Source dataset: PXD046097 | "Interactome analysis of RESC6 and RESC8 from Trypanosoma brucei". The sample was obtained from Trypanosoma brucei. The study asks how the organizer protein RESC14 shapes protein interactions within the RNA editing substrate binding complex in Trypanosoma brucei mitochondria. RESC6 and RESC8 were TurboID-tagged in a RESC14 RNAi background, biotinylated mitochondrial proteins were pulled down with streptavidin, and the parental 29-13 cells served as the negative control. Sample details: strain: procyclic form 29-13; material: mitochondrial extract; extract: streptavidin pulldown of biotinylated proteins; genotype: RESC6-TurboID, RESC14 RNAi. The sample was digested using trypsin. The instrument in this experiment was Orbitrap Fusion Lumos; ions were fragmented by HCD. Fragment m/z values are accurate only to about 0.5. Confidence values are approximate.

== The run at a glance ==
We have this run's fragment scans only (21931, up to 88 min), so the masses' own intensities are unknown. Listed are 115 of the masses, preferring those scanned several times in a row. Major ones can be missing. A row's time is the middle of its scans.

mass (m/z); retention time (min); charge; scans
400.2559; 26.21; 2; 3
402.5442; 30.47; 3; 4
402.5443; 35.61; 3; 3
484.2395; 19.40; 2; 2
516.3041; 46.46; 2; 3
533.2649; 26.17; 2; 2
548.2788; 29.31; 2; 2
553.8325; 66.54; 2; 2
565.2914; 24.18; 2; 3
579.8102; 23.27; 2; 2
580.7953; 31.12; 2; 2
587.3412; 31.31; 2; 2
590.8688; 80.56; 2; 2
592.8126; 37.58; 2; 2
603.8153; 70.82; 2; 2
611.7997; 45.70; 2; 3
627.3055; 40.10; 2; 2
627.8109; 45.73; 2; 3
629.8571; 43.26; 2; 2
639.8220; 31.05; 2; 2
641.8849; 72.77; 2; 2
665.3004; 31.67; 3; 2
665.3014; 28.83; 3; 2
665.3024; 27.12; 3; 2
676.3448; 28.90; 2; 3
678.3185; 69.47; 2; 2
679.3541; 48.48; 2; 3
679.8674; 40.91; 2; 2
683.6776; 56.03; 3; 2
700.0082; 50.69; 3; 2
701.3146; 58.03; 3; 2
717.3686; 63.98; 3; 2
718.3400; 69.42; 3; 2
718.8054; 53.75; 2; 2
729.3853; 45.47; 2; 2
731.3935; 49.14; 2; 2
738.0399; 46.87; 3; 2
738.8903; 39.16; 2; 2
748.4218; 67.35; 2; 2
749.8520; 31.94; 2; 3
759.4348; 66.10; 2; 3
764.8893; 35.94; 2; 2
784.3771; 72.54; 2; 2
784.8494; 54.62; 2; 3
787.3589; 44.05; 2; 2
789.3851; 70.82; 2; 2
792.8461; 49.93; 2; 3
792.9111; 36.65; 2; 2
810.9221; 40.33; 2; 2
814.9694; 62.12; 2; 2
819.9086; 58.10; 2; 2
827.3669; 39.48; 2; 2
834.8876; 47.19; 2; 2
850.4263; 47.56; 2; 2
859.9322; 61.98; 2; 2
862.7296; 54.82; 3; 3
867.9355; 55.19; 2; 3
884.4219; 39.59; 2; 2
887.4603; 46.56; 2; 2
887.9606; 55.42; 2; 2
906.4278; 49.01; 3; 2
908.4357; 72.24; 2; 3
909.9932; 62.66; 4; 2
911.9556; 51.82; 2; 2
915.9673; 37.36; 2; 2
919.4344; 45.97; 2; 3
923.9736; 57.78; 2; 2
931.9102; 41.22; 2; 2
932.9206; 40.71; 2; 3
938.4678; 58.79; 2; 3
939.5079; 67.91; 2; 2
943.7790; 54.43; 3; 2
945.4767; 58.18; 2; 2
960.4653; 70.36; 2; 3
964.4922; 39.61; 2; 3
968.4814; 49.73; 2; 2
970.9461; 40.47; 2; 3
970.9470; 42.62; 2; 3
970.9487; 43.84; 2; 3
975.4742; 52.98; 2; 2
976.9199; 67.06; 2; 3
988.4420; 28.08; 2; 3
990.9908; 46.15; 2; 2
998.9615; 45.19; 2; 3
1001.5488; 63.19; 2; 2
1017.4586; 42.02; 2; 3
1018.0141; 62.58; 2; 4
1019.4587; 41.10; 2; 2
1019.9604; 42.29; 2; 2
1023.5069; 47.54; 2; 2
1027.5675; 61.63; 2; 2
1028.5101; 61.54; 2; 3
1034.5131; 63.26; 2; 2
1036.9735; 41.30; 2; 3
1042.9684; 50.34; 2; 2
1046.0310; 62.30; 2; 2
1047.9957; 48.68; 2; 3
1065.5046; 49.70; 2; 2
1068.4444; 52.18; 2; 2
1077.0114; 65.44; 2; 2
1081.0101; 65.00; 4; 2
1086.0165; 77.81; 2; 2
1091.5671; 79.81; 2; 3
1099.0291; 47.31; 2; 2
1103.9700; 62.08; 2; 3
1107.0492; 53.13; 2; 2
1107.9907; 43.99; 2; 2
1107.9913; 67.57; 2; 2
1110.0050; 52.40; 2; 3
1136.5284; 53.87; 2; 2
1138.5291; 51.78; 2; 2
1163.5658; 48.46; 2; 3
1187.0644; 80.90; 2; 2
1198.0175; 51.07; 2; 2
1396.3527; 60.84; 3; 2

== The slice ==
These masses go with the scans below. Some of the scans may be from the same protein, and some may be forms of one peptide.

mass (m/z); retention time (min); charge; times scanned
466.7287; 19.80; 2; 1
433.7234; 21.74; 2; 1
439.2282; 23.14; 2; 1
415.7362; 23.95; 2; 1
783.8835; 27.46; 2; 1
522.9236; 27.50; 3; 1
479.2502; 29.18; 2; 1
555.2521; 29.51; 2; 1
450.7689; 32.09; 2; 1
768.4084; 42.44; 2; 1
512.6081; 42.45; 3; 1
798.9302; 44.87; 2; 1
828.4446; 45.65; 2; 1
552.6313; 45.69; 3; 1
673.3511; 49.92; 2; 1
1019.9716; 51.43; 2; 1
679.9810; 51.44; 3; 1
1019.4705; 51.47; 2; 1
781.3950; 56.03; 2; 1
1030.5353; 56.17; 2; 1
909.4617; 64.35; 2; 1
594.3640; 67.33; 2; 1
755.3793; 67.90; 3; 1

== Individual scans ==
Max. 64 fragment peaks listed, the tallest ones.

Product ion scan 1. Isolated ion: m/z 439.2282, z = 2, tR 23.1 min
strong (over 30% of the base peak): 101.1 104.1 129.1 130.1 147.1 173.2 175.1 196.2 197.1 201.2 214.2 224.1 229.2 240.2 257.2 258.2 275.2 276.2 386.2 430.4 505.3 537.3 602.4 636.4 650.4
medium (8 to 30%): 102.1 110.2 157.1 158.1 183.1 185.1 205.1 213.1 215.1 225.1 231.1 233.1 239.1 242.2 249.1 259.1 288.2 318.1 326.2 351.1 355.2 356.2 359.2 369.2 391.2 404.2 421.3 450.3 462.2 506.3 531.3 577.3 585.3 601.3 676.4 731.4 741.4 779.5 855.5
Peak labels: 147.1 (y1); 275.2 (y2); 404.2 (y3); 505.3 (y4); 636.4 (y5); 242.2 (b2); 731.4 (b6); 129.1 (y1-18); 257.2 (y2-18); 224.1 (b2-18); 355.2 (b3-18); 585.3 (b5-18); 101.1 (a1); 214.2 (a2); 430.4 (precursor-18(2+)); 104.1 (immonium M); 506.3 (y4 M+1)
First choice: QLMTEQK
Posterior probability: 99%
Not ruled out: -
Protein: Uncharacterized protein (Tb09.160.0760, Q38FW3)

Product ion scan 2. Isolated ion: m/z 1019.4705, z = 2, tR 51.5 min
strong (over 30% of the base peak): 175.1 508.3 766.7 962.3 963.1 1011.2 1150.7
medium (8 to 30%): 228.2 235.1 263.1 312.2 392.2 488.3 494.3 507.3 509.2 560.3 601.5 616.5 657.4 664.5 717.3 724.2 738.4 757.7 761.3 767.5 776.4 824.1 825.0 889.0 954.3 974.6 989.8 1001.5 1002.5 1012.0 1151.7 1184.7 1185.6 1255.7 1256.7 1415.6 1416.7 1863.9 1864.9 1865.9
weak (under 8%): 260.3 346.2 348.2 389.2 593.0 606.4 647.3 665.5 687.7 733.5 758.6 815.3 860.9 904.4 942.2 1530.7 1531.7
Peak labels: 175.1 (y1); 312.2 (y2); 508.3 (y4); 664.5 (y5); 601.5 (y9(2+)); 717.3 (y11(2+)); 766.7 (y12(2+)); 824.1 (y13(2+)); 962.3 (y15(2+)); 263.1 (b2); 392.2 (b3); 507.3 (b4); 606.4 (b5); 1530.7 (b12); 1863.9 (b15); 647.3 (y5-17); 776.4 (y6-17); 1184.7 (y9-17); 1255.7 (y10-17); 1415.6 (y11-17); 235.1 (a2); 738.4 (a6); 509.2 (y4 M+1); 665.5 (y5 M+1); 1185.6 (y9-17 M+1); 1256.7 (y10-17 M+1); 1416.7 (y11-17 M+1); 1531.7 (b12 M+1); 1864.9 (b15 M+1)
First choice: DFEDVC[Carbamidomethyl]ANFFERPVHR
Posterior probability: 99%
Not ruled out: -
Protein: Uncharacterized protein (Tb09.160.0760, Q38FW3)

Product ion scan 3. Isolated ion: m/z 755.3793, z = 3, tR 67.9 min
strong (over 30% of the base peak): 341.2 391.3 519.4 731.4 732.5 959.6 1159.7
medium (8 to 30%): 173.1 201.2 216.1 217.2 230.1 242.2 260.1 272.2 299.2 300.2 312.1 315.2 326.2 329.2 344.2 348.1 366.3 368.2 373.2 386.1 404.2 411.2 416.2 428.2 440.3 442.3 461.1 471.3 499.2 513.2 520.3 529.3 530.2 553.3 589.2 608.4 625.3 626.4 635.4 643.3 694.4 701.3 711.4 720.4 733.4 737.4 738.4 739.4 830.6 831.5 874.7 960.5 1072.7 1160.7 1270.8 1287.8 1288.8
Peak labels: 391.3 (y3); 519.4 (y4); 731.4 (y6); 366.3 (y6(2+)); 830.6 (y7); 959.6 (y8); 1072.7 (y9); 1159.7 (y10); 1287.8 (y11); 701.3 (y12(2+)); 874.7 (y15(2+)); 260.1 (b3); 404.2 (b5); 553.3 (b11(2+)); 373.2 (y3-18); 242.2 (b3-18); 299.2 (b4-18); 386.1 (b5-18); 499.2 (b6-18); 520.3 (y4 M+1); 732.5 (y6 M+1); 831.5 (y7 M+1); 960.5 (y8 M+1); 1160.7 (y10 M+1); 1288.8 (y11 M+1)
First choice: SGDGSIAEM[Oxidation]LQSLEVPDKPFK
Posterior probability: 99%
Not ruled out: -
Protein: Uncharacterized protein (Tb07.28B13.550, Q57WG6)

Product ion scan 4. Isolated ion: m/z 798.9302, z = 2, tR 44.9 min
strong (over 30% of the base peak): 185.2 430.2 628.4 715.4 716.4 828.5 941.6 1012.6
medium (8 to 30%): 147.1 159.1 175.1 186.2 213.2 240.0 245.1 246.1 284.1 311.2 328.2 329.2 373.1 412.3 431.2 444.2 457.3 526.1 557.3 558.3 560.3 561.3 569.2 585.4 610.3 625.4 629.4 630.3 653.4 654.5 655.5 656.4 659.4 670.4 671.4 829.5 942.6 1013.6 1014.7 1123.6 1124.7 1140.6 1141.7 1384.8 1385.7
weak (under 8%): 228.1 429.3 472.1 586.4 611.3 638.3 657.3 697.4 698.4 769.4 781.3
Peak labels: 147.1 (y1); 430.2 (y4); 628.4 (y6); 715.4 (y7); 828.5 (y8); 941.6 (y9); 1012.6 (y10); 1140.6 (y11); 1384.8 (y13); 213.2 (b2); 328.2 (b3); 457.3 (b4); 585.4 (b5); 656.4 (b6); 769.4 (b7); 412.3 (y4-18); 610.3 (y6-18); 697.4 (y7-18); 1123.6 (y11-17); 638.3 (b6-18); 185.2 (a2); 429.3 (a4); 557.3 (a5); 431.2 (y4 M+1); 629.4 (y6 M+1); 657.3 (b6 M+1); 716.4 (y7 M+1); 829.5 (y8 M+1); 942.6 (y9 M+1); 1013.6 (y10 M+1); 1124.7 (y11-17 M+1); 1141.7 (y11 M+1); 1385.7 (y13 M+1)
First choice: VIDEQALISPTPGEK
Posterior probability: 99%
Not ruled out: -
Protein: Uncharacterized protein (Tb07.28B13.550, Q57WG6)

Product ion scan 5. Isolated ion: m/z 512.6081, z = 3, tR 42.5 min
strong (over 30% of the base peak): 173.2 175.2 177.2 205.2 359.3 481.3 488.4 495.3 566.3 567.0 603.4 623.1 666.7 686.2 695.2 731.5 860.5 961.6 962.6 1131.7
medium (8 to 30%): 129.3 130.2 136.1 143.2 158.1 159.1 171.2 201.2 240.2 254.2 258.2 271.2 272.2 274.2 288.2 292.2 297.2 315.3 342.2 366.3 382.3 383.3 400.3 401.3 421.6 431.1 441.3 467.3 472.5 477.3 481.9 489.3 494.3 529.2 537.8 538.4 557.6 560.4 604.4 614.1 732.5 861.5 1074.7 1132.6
Peak labels: 175.2 (y1); 288.2 (y2); 359.3 (y3); 488.4 (y4); 603.4 (y5); 731.5 (y6); 366.3 (y6(2+)); 860.5 (y7); 431.1 (y7(2+)); 961.6 (y8); 481.3 (y8(2+)); 1074.7 (y9); 537.8 (y9(2+)); 1131.7 (y10); 566.3 (y10(2+)); 623.1 (y11(2+)); 666.7 (y12(2+)); 695.2 (y13(2+)); 205.2 (b2); 292.2 (b3); 467.3 (b9(2+)); 158.1 (y1-17); 472.5 (y8-18(2+)); 274.2 (b3-18); 177.2 (a2); 489.3 (y4 M+1); 604.4 (y5 M+1); 732.5 (y6 M+1); 861.5 (y7 M+1); 962.6 (y8 M+1); 1132.6 (y10 M+1)
First choice: FGSLGLTEKDEALR
Posterior probability: 99%
Not ruled out: -
Protein: Uncharacterized protein (Tb07.28B13.550, Q57WG6)

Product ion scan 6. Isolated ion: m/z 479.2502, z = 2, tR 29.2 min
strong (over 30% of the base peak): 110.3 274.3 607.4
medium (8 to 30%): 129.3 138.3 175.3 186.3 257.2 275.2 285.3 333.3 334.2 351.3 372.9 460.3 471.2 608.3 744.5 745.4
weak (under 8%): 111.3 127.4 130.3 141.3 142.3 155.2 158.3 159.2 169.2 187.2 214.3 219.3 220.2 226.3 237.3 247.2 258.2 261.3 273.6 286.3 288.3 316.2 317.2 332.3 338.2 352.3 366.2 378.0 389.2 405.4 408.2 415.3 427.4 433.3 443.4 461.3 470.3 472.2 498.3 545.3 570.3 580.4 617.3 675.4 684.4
Peak labels: 175.3 (y1); 274.3 (y2); 389.2 (y3); 460.3 (y4); 607.4 (y5); 744.5 (y6); 372.9 (y6(2+)); 214.3 (b2); 351.3 (b3); 498.3 (b4); 285.3 (b5(2+)); 684.4 (b6); 257.2 (y2-17); 333.3 (b3-18); 186.3 (a2); 110.3 (immonium H); 352.3 (b3 M+1); 608.3 (y5 M+1); 745.4 (y6 M+1)
First choice: NVHFADVR
Posterior probability: 99%
Not ruled out: -
Protein: Uncharacterized protein (Tb09.160.0760, Q38FW3)

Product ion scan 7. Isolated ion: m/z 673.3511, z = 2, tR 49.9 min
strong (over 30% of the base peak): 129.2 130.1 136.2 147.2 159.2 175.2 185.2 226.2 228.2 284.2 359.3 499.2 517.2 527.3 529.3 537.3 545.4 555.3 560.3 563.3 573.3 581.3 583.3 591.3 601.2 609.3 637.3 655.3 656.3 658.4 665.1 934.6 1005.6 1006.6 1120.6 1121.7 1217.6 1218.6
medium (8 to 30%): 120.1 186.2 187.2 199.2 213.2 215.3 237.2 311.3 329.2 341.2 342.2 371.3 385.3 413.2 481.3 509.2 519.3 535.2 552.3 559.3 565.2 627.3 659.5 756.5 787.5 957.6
Peak labels: 175.2 (y1); 359.3 (y3); 545.4 (y4); 658.4 (y5); 787.5 (y6); 934.6 (y7); 1005.6 (y8); 1120.6 (y9); 1217.6 (y10); 609.3 (y10(2+)); 226.2 (b2); 341.2 (b3); 559.3 (b5); 342.2 (y3-17); 385.3 (y6-18(2+)); 120.1 (immonium F); 159.2 (immonium W); 1006.6 (y8 M+1); 1121.7 (y9 M+1); 1218.6 (y10 M+1)
First choice: KPDAFELWPSR
Posterior probability: 99%
Not ruled out: -
Protein: Uncharacterized protein (Tb07.28B13.550, Q57WG6)

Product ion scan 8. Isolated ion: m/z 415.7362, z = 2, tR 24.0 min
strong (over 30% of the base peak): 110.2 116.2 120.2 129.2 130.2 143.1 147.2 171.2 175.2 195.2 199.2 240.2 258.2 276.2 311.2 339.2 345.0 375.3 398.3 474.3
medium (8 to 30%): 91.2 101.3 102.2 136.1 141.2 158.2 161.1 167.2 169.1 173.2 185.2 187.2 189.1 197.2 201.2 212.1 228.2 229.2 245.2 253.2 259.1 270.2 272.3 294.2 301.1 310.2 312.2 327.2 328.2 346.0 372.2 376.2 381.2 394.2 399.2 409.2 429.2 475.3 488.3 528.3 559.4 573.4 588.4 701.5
Peak labels: 147.2 (y1); 276.2 (y2); 375.3 (y3); 474.3 (y4); 573.4 (y5); 701.5 (y7); 187.2 (b2); 258.2 (b3); 129.2 (y1-18); 169.1 (b2-18); 240.2 (b3-18); 339.2 (b4-18); 376.2 (y3 M+1); 475.3 (y4 M+1)
First choice: EGAVVVEK
Posterior probability: 99%
Not ruled out: -
Protein: Chaperonin HSP60, mitochondrial (HSP60, Q37683)

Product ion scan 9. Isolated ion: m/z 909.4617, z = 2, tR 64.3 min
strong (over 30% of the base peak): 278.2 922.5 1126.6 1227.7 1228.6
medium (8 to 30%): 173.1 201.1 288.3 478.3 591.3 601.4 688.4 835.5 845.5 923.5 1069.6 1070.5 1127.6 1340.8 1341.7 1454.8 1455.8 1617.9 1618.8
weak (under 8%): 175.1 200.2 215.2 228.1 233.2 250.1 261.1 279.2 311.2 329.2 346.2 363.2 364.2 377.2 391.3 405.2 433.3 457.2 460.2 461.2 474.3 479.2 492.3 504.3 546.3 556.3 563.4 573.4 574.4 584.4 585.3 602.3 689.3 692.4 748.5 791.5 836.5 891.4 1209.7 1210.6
Peak labels: 175.1 (y1); 288.3 (y2); 504.3 (y4); 601.4 (y5); 688.4 (y6); 835.5 (y7); 922.5 (y8); 1069.6 (y9); 1126.6 (y10); 1227.7 (y11); 1340.8 (y12); 1454.8 (y13); 1617.9 (y14); 201.1 (b2); 364.2 (b3); 478.3 (b4); 591.3 (b5); 692.4 (b6); 584.4 (y5-17); 1209.7 (y11-18); 346.2 (b3-18); 460.2 (b4-18); 461.2 (b4-17); 573.4 (b5-18); 574.4 (b5-17); 173.1 (a2); 563.4 (a5); 479.2 (b4 M+1); 602.3 (y5 M+1); 689.3 (y6 M+1); 836.5 (y7 M+1); 923.5 (y8 M+1); 1070.5 (y9 M+1); 1127.6 (y10 M+1); 1228.6 (y11 M+1); 1341.7 (y12 M+1); 1455.8 (y13 M+1); 1618.8 (y14 M+1)
First choice: TVYNITGFSFSPSELR
Posterior probability: 99%
Not ruled out: -
Protein: L-threonine 3-dehydrogenase, mitochondrial (Tb06.5F5.290, Q583Q5)

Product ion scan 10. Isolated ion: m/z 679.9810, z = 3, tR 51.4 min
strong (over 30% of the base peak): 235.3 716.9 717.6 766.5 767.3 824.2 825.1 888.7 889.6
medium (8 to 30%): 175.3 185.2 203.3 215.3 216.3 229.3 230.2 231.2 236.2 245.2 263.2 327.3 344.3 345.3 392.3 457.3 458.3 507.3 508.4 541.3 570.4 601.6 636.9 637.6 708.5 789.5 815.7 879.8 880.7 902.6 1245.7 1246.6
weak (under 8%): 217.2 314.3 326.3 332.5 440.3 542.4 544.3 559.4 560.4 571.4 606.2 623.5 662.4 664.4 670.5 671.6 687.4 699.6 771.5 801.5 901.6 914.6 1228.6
The same neutral mass as scan 2, in a different charge state and at about the same time. Recurring here: that scan's b3, b4, y1, y4, y5, y9(2+), y11(2+) and y13(2+).
Peak labels: 175.3 (y1); 508.4 (y4); 664.4 (y5); 601.6 (y9(2+)); 636.9 (y10(2+)); 716.9 (y11(2+)); 824.2 (y13(2+)); 888.7 (y14(2+)); 263.2 (b2); 392.3 (b3); 507.3 (b4); 1245.7 (b10); 623.5 (b10(2+)); 879.8 (y14-18(2+)); 245.2 (b2-18); 1228.6 (b10-17); 235.3 (a2); 1246.6 (b10 M+1)
First choice: DFEDVC[Carbamidomethyl]ANFFERPVHR
Posterior probability: 99%
Not ruled out: -
Protein: Uncharacterized protein (Tb09.160.0760, Q38FW3)

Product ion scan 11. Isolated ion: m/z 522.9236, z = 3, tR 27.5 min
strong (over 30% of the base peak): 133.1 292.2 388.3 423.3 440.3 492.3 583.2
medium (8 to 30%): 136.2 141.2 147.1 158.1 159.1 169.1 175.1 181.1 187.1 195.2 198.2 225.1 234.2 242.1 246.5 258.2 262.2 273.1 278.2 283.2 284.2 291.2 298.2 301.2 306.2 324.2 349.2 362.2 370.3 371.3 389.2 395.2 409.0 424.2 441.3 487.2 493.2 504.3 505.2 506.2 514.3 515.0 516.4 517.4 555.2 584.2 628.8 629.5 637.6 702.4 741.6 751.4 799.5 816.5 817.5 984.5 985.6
Peak labels: 147.1 (y1); 234.2 (y2); 291.2 (y3); 388.3 (y4); 516.4 (y5); 702.4 (y6); 816.5 (y7); 409.0 (y7(2+)); 984.5 (y9); 492.3 (y9(2+)); 195.2 (b2); 324.2 (b3); 423.3 (b4); 583.2 (b5); 292.2 (b5(2+)); 751.4 (b7); 799.5 (y7-17); 306.2 (b3-18); 395.2 (a4); 555.2 (a5); 159.1 (immonium W); 389.2 (y4 M+1); 424.2 (b4 M+1); 584.2 (b5 M+1); 817.5 (y7 M+1); 985.6 (y9 M+1)
First choice: HGEVC[Carbamidomethyl]PANWKPGSK
Posterior probability: 99%
Not ruled out: -
Protein: thioredoxin-dependent peroxiredoxin (Tb09.160.4250, Q38EX8)

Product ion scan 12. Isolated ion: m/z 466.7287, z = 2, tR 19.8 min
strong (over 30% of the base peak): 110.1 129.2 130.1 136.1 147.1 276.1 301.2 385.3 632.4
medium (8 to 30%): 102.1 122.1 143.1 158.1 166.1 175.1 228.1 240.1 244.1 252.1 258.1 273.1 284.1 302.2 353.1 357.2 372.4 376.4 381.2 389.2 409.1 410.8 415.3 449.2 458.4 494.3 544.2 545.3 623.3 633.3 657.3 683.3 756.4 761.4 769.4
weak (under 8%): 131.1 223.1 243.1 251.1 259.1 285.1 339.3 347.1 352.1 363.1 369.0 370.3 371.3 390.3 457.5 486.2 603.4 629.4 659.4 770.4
Peak labels: 147.1 (y1); 276.1 (y2); 389.2 (y3); 632.4 (y5); 769.4 (y6); 385.3 (y6(2+)); 301.2 (b2); 415.3 (b3); 544.2 (b4); 657.3 (b5); 129.2 (y1-18); 273.1 (a2); 629.4 (a5); 110.1 (immonium H); 633.3 (y5 M+1); 770.4 (y6 M+1)
First choice: YHNEIEK
Posterior probability: 99%
Not ruled out: -
Protein: 40S ribosomal protein S16, putative (Tb07.29K4.50, Q57VV0)

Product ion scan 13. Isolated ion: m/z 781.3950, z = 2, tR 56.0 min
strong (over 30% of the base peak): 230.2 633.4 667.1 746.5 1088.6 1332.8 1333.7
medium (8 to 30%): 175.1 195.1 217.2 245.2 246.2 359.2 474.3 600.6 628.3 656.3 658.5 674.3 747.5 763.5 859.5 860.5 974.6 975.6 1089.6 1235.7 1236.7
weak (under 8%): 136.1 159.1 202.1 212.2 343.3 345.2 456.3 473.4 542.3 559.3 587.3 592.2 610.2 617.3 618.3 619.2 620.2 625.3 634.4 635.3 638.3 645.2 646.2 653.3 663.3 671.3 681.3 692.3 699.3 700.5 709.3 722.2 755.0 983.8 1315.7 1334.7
Peak labels: 175.1 (y1); 246.2 (y2); 345.2 (y3); 473.4 (y4); 633.4 (y5); 746.5 (y6); 859.5 (y7); 974.6 (y8); 1088.6 (y9); 1235.7 (y10); 1332.8 (y11); 667.1 (y11(2+)); 230.2 (b2); 474.3 (b4); 1315.7 (y11-17); 212.2 (b2-18); 202.1 (a2); 634.4 (y5 M+1); 747.5 (y6 M+1); 860.5 (y7 M+1); 975.6 (y8 M+1); 1236.7 (y10 M+1); 1333.7 (y11 M+1)
First choice: TQPFNDLIC[Carbamidomethyl]QVAR
Posterior probability: 99%
Not ruled out: -
Protein: Paraflagellar rod component (Tb10.6k15.0810, Q38A18)

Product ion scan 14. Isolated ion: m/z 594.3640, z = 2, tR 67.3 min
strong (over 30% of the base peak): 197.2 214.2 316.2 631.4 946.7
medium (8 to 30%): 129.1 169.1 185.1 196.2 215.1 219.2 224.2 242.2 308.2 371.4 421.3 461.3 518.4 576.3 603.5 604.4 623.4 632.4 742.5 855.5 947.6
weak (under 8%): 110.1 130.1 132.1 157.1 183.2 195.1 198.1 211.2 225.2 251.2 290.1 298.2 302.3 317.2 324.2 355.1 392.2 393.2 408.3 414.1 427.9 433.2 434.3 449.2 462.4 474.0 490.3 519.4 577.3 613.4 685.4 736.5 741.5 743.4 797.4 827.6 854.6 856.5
Peak labels: 132.1 (y1); 219.2 (y2); 316.2 (y3); 623.4 (y6); 736.5 (y7); 946.7 (y9); 242.2 (b2); 298.2 (y3-18); 224.2 (b2-18); 685.4 (b6-17); 741.5 (b7-18); 742.5 (b7-17); 854.6 (b8-18); 855.5 (b8-17); 214.2 (a2); 110.1 (immonium H); 743.4 (b7-17 M+1); 856.5 (b8-17 M+1); 947.6 (y9 M+1)
First choice: QIPILHGLPSL
Posterior probability: 90%
Not ruled out: -
Protein: L-threonine 3-dehydrogenase, mitochondrial (Tb06.5F5.290, Q583Q5)

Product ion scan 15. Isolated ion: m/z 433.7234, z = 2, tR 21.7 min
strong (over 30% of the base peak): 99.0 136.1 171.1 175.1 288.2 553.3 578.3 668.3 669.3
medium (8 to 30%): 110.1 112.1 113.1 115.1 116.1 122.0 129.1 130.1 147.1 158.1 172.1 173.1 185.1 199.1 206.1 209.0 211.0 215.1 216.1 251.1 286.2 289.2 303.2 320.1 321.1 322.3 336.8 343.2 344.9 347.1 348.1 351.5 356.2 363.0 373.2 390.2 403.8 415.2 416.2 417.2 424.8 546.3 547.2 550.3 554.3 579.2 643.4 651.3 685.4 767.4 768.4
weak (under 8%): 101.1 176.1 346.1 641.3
Peak labels: 175.1 (y1); 303.2 (y2); 390.2 (y3); 553.3 (y4); 668.3 (y5); 767.4 (y6); 199.1 (b2); 158.1 (y1-17); 373.2 (y3-17); 546.3 (b5-18); 171.1 (a2); 286.2 (a3 or y2-17); 424.8 (precursor-18(2+)); 136.1 (immonium Y); 547.2 (b5-18 M+1); 554.3 (y4 M+1); 669.3 (y5 M+1); 768.4 (y6 M+1)
First choice: VVDYSQR
Posterior probability: 99%
Not ruled out: -
Protein: Uncharacterized protein (Tb07.28B13.550, Q57WG6)

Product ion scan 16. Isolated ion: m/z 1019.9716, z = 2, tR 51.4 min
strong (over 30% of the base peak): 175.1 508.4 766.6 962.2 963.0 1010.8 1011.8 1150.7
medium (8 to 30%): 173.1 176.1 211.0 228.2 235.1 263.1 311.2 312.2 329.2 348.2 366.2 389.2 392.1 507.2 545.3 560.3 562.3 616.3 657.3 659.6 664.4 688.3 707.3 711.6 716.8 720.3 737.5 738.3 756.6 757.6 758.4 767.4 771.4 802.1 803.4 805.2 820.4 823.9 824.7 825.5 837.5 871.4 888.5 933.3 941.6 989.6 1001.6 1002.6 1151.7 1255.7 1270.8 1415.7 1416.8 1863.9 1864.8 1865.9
Peak labels: 175.1 (y1); 312.2 (y2); 508.4 (y4); 664.4 (y5); 766.6 (y12(2+)); 823.9 (y13(2+)); 888.5 (y14(2+)); 962.2 (y15(2+)); 263.1 (b2); 392.1 (b3); 507.2 (b4); 837.5 (b7); 1863.9 (b15); 1255.7 (y10-17); 1415.7 (y11-17); 933.3 (b8-18); 235.1 (a2); 1010.8 (precursor-18(2+)); 1416.8 (y11-17 M+1); 1864.8 (b15 M+1)
First choice: DFEDVC[Carbamidomethyl]ANFFERPVHR isolated at M+1
Posterior probability: 99%
Not ruled out: -
Protein: Uncharacterized protein (Tb09.160.0760, Q38FW3)

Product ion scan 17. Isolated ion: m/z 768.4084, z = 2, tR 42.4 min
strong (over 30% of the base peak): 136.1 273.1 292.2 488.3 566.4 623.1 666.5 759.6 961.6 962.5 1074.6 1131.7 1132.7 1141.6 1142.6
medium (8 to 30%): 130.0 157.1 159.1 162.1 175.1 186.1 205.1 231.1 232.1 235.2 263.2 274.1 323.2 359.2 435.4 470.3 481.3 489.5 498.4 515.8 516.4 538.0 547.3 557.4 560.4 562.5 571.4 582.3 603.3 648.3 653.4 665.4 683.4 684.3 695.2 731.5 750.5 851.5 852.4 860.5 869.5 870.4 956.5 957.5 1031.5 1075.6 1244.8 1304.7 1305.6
The same neutral mass as scan 5, at another charge and at about the same time. The peaks in common include scan 5's y8(2+), y9, y9(2+), y10, y10(2+), y11(2+), y12(2+) and y13(2+).
Peak labels: 175.1 (y1); 359.2 (y3); 488.3 (y4); 603.3 (y5); 731.5 (y6); 860.5 (y7); 961.6 (y8); 481.3 (y8(2+)); 1074.6 (y9); 538.0 (y9(2+)); 1131.7 (y10); 566.4 (y10(2+)); 1244.8 (y11); 623.1 (y11(2+)); 666.5 (y12(2+)); 695.2 (y13(2+)); 205.1 (b2); 292.2 (b3); 157.1 (y1-18); 470.3 (y4-18); 557.4 (b6-18); 1031.5 (b10-17); 547.3 (a6); 759.6 (precursor-18(2+)); 962.5 (y8 M+1); 1075.6 (y9 M+1); 1132.7 (y10 M+1)
First choice: FGSLGLTEKDEALR
Posterior probability: 99%
Not ruled out: -
Protein: Uncharacterized protein (Tb07.28B13.550, Q57WG6)

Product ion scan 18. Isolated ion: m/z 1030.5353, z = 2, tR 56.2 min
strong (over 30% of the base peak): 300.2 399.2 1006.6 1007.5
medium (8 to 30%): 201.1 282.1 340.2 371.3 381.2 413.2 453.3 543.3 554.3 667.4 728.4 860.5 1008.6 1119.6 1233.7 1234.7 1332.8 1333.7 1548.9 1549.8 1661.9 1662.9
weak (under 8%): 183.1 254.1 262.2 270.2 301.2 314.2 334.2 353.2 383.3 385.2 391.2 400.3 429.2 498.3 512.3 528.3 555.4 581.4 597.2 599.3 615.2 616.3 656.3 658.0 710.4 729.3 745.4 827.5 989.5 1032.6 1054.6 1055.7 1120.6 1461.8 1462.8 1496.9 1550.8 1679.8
Peak labels: 262.2 (y2); 391.2 (y3); 554.3 (y4); 667.4 (y5); 1006.6 (y8); 1119.6 (y9); 1233.7 (y10); 1332.8 (y11); 1461.8 (y12); 1548.9 (y13); 1661.9 (y14); 201.1 (b2); 300.2 (b3); 399.2 (b4); 512.3 (b5); 599.3 (b6); 728.4 (b7); 827.5 (b8); 1054.6 (b10); 989.5 (y8-17); 658.0 (y11-18(2+)); 183.1 (b2-18); 282.1 (b3-18); 381.2 (b4-18); 581.4 (b6-18); 710.4 (b7-18); 371.3 (a4); 400.3 (b4 M+1); 555.4 (y4 M+1); 729.3 (b7 M+1); 1007.5 (y8 M+1); 1055.7 (b10 M+1); 1120.6 (y9 M+1); 1234.7 (y10 M+1); 1333.7 (y11 M+1); 1462.8 (y12 M+1); 1549.8 (y13 M+1); 1662.9 (y14 M+1)
First choice: EAVVISEVNIPNQIYEDK
Posterior probability: 99%
Not ruled out: -
Protein: Uncharacterized protein (Tb09.160.0760, Q38FW3)

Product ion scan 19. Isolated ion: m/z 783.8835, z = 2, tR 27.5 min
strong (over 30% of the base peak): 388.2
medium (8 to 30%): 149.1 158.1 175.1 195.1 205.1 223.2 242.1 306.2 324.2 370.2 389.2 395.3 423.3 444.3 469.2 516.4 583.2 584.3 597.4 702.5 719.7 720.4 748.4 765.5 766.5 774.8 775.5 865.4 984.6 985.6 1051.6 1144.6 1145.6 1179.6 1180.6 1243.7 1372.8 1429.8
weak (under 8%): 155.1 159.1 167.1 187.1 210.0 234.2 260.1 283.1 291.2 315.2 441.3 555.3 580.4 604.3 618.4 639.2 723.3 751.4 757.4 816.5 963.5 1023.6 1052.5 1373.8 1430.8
Same neutral mass as scan 11, at another charge and at about the same time. Shared peaks include scan 11's b7, y2, y3, y4, y5, y6, y7 and y9.
Peak labels: 234.2 (y2); 291.2 (y3); 388.2 (y4); 516.4 (y5); 702.5 (y6); 816.5 (y7); 444.3 (y8(2+)); 984.6 (y9); 1144.6 (y10); 1243.7 (y11); 1372.8 (y12); 1429.8 (y13); 195.1 (b2); 324.2 (b3); 423.3 (b4); 583.2 (b5); 751.4 (b7); 865.4 (b8); 1051.6 (b9); 1179.6 (b10); 370.2 (y4-18); 306.2 (b3-18); 167.1 (a2); 395.3 (a4); 555.3 (a5); 723.3 (a7); 1023.6 (a9); 774.8 (precursor-18(2+)); 389.2 (y4 M+1); 584.3 (b5 M+1); 985.6 (y9 M+1); 1052.5 (b9 M+1); 1145.6 (y10 M+1); 1180.6 (b10 M+1); 1373.8 (y12 M+1); 1430.8 (y13 M+1)
First choice: HGEVC[Carbamidomethyl]PANWKPGSK
Posterior probability: 99%
Not ruled out: -
Protein: thioredoxin-dependent peroxiredoxin (Tb09.160.4250, Q38EX8)

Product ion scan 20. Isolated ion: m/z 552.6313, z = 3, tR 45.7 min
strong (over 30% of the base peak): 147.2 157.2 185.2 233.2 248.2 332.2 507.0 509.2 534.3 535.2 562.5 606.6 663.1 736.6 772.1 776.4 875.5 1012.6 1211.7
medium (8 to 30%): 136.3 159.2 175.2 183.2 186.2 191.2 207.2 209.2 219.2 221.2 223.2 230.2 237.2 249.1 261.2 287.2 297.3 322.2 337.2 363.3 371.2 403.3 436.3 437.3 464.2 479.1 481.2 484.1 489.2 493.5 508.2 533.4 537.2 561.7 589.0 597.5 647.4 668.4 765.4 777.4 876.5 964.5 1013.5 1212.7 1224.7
Peak labels: 147.2 (y1); 248.2 (y2); 363.3 (y3); 533.4 (y5); 647.4 (y6); 776.4 (y7); 875.5 (y8); 1012.6 (y9); 507.0 (y9(2+)); 1211.7 (y11); 606.6 (y11(2+)); 663.1 (y12(2+)); 736.6 (y13(2+)); 772.1 (y14(2+)); 185.2 (b2); 332.2 (b3); 562.5 (b10(2+)); 230.2 (y2-18); 597.5 (y11-18(2+)); 157.2 (a2); 777.4 (y7 M+1); 876.5 (y8 M+1); 1013.5 (y9 M+1); 1212.7 (y11 M+1)
First choice: IAFIAQHVENGLDTK
Posterior probability: 99%
Not ruled out: -
Protein: Uncharacterized protein (Tb07.28B13.550, Q57WG6)

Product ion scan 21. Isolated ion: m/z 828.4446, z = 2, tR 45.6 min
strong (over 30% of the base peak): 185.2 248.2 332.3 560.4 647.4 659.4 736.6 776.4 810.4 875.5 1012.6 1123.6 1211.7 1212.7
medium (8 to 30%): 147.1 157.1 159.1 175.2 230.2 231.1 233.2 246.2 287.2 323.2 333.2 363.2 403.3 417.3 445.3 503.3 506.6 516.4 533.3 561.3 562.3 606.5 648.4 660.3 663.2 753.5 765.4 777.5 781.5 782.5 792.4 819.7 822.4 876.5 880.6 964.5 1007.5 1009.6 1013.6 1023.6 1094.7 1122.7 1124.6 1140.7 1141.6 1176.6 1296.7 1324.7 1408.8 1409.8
The same neutral mass as scan 20, at another charge and at about the same time. The peaks in common include that scan's y6, y7, y8, y9, y11, y11(2+), y12(2+) and y13(2+).
Peak labels: 147.1 (y1); 248.2 (y2); 363.2 (y3); 533.3 (y5); 647.4 (y6); 776.4 (y7); 875.5 (y8); 1012.6 (y9); 1140.7 (y10); 1211.7 (y11); 606.5 (y11(2+)); 1324.7 (y12); 663.2 (y12(2+)); 736.6 (y13(2+)); 185.2 (b2); 332.3 (b3); 445.3 (b4); 516.4 (b5); 781.5 (b7); 880.6 (b8); 1009.6 (b9); 1123.6 (b10); 1408.8 (b13); 230.2 (y2-18); 157.1 (a2); 417.3 (a4); 753.5 (a7); 819.7 (precursor-18(2+)); 648.4 (y6 M+1); 777.5 (y7 M+1); 876.5 (y8 M+1); 1013.6 (y9 M+1); 1124.6 (b10 M+1); 1141.6 (y10 M+1); 1212.7 (y11 M+1); 1409.8 (b13 M+1)
First choice: IAFIAQHVENGLDTK
Posterior probability: 99%
Not ruled out: -
Protein: Uncharacterized protein (Tb07.28B13.550, Q57WG6)

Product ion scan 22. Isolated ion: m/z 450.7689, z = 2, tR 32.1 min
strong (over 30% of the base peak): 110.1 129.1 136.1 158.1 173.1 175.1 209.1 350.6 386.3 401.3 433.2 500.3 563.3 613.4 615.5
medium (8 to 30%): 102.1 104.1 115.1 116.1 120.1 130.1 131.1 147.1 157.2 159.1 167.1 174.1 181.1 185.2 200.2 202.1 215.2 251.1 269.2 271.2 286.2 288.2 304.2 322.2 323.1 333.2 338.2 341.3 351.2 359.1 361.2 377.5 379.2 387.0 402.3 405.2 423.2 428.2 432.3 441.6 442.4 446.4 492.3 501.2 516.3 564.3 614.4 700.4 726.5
Peak labels: 175.1 (y1); 288.2 (y2); 401.3 (y3); 516.3 (y4); 615.5 (y5); 386.3 (y6(2+)); 286.2 (b2); 500.3 (b4); 613.4 (b5); 726.5 (b6); 157.2 (y1-18); 271.2 (y2-17); 269.2 (b2-17); 102.1 (a1); 501.2 (b4 M+1); 614.4 (b5 M+1)
First choice: ERVDLLR
Posterior probability: 99%
Not ruled out: -
Protein: a variant or close relative of Chaperonin HSP60, mitochondrial (HSP60, Q37683)

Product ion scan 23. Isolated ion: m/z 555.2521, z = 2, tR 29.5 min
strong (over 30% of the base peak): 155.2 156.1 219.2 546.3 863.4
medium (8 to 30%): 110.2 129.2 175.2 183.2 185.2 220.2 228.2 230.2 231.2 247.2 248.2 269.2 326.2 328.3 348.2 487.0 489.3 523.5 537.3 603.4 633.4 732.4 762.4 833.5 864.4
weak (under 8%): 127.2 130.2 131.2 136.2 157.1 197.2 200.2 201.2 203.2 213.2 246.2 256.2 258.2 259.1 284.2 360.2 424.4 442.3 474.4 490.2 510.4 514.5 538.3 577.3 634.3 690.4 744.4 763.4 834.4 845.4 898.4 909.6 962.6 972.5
Peak labels: 156.1 (y1); 269.2 (y2); 326.2 (y3); 489.3 (y4); 633.4 (y6); 762.4 (y7); 863.4 (y8); 962.6 (y9); 247.2 (b2); 348.2 (b3); 744.4 (y7-18); 845.4 (y8-18); 603.4 (b6-18); 219.2 (a2); 110.2 (immonium H); 136.2 (immonium Y); 634.3 (y6 M+1); 763.4 (y7 M+1); 864.4 (y8 M+1)
First choice: M[Oxidation]VTESGYGLH
Posterior probability: 99%
Not ruled out: -
Protein: Uncharacterized protein (Tb09.160.0760, Q38FW3)

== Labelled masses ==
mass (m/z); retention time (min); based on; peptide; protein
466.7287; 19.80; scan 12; YHNEIEK; Tb07.29K4.50
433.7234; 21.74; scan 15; VVDYSQR; Tb07.28B13.550
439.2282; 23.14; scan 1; QLMTEQK; Uncharacterized protein (Q38FW3)
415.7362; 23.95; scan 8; EGAVVVEK; HSP60
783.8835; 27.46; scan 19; HGEVC[Carbamidomethyl]PANWKPGSK; thioredoxin-dependent peroxiredoxin (Q38EX8)
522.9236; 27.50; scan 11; HGEVC[Carbamidomethyl]PANWKPGSK; thioredoxin-dependent peroxiredoxin (Q38EX8)
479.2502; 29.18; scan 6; NVHFADVR; Uncharacterized protein (Q38FW3)
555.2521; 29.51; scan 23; M[Oxidation]VTESGYGLH; Uncharacterized protein (Q38FW3)
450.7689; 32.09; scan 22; ERVDLLR; a variant or close relative of HSP60
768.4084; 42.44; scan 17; FGSLGLTEKDEALR; Tb07.28B13.550
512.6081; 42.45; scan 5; FGSLGLTEKDEALR; Tb07.28B13.550
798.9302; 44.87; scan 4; VIDEQALISPTPGEK; Tb07.28B13.550
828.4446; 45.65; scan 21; IAFIAQHVENGLDTK; Tb07.28B13.550
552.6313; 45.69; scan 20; IAFIAQHVENGLDTK; Tb07.28B13.550
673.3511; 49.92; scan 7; KPDAFELWPSR; Tb07.28B13.550
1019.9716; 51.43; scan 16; DFEDVC[Carbamidomethyl]ANFFERPVHR isolated at M+1; Uncharacterized protein (Q38FW3)
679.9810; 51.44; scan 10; DFEDVC[Carbamidomethyl]ANFFERPVHR; Uncharacterized protein (Q38FW3)
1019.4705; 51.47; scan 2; DFEDVC[Carbamidomethyl]ANFFERPVHR; Uncharacterized protein (Q38FW3)
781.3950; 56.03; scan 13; TQPFNDLIC[Carbamidomethyl]QVAR; Paraflagellar rod component (Q38A18)
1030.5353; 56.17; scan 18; EAVVISEVNIPNQIYEDK; Uncharacterized protein (Q38FW3)
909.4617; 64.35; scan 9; TVYNITGFSFSPSELR; Tb06.5F5.290
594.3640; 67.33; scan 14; QIPILHGLPSL; Tb06.5F5.290
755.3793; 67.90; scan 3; SGDGSIAEM[Oxidation]LQSLEVPDKPFK; Tb07.28B13.550

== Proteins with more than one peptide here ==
- Scans 1, 2, 6, 10, 16, 18 and 23: 5 peptides of Uncharacterized protein (Tb09.160.0760, Q38FW3). These scans cover residues 45-62, 215-237, 364-371 and 398-407 of its 407 residues.
- Scans 3, 4, 5, 7, 15, 17, 20 and 21: 6 peptides of Uncharacterized protein (Tb07.28B13.550, Q57WG6). These scans cover residues 107-121, 217-230, 298-330 and 373-393 of its 482 residues.
- Scans 8 and 22: 2 peptides of Chaperonin HSP60, mitochondrial (HSP60, Q37683) or of its close relatives.
- Scans 9 and 14: 2 peptides of L-threonine 3-dehydrogenase, mitochondrial (Tb06.5F5.290, Q583Q5). These scans cover residues 249-264 and 322-332 of its 332 residues.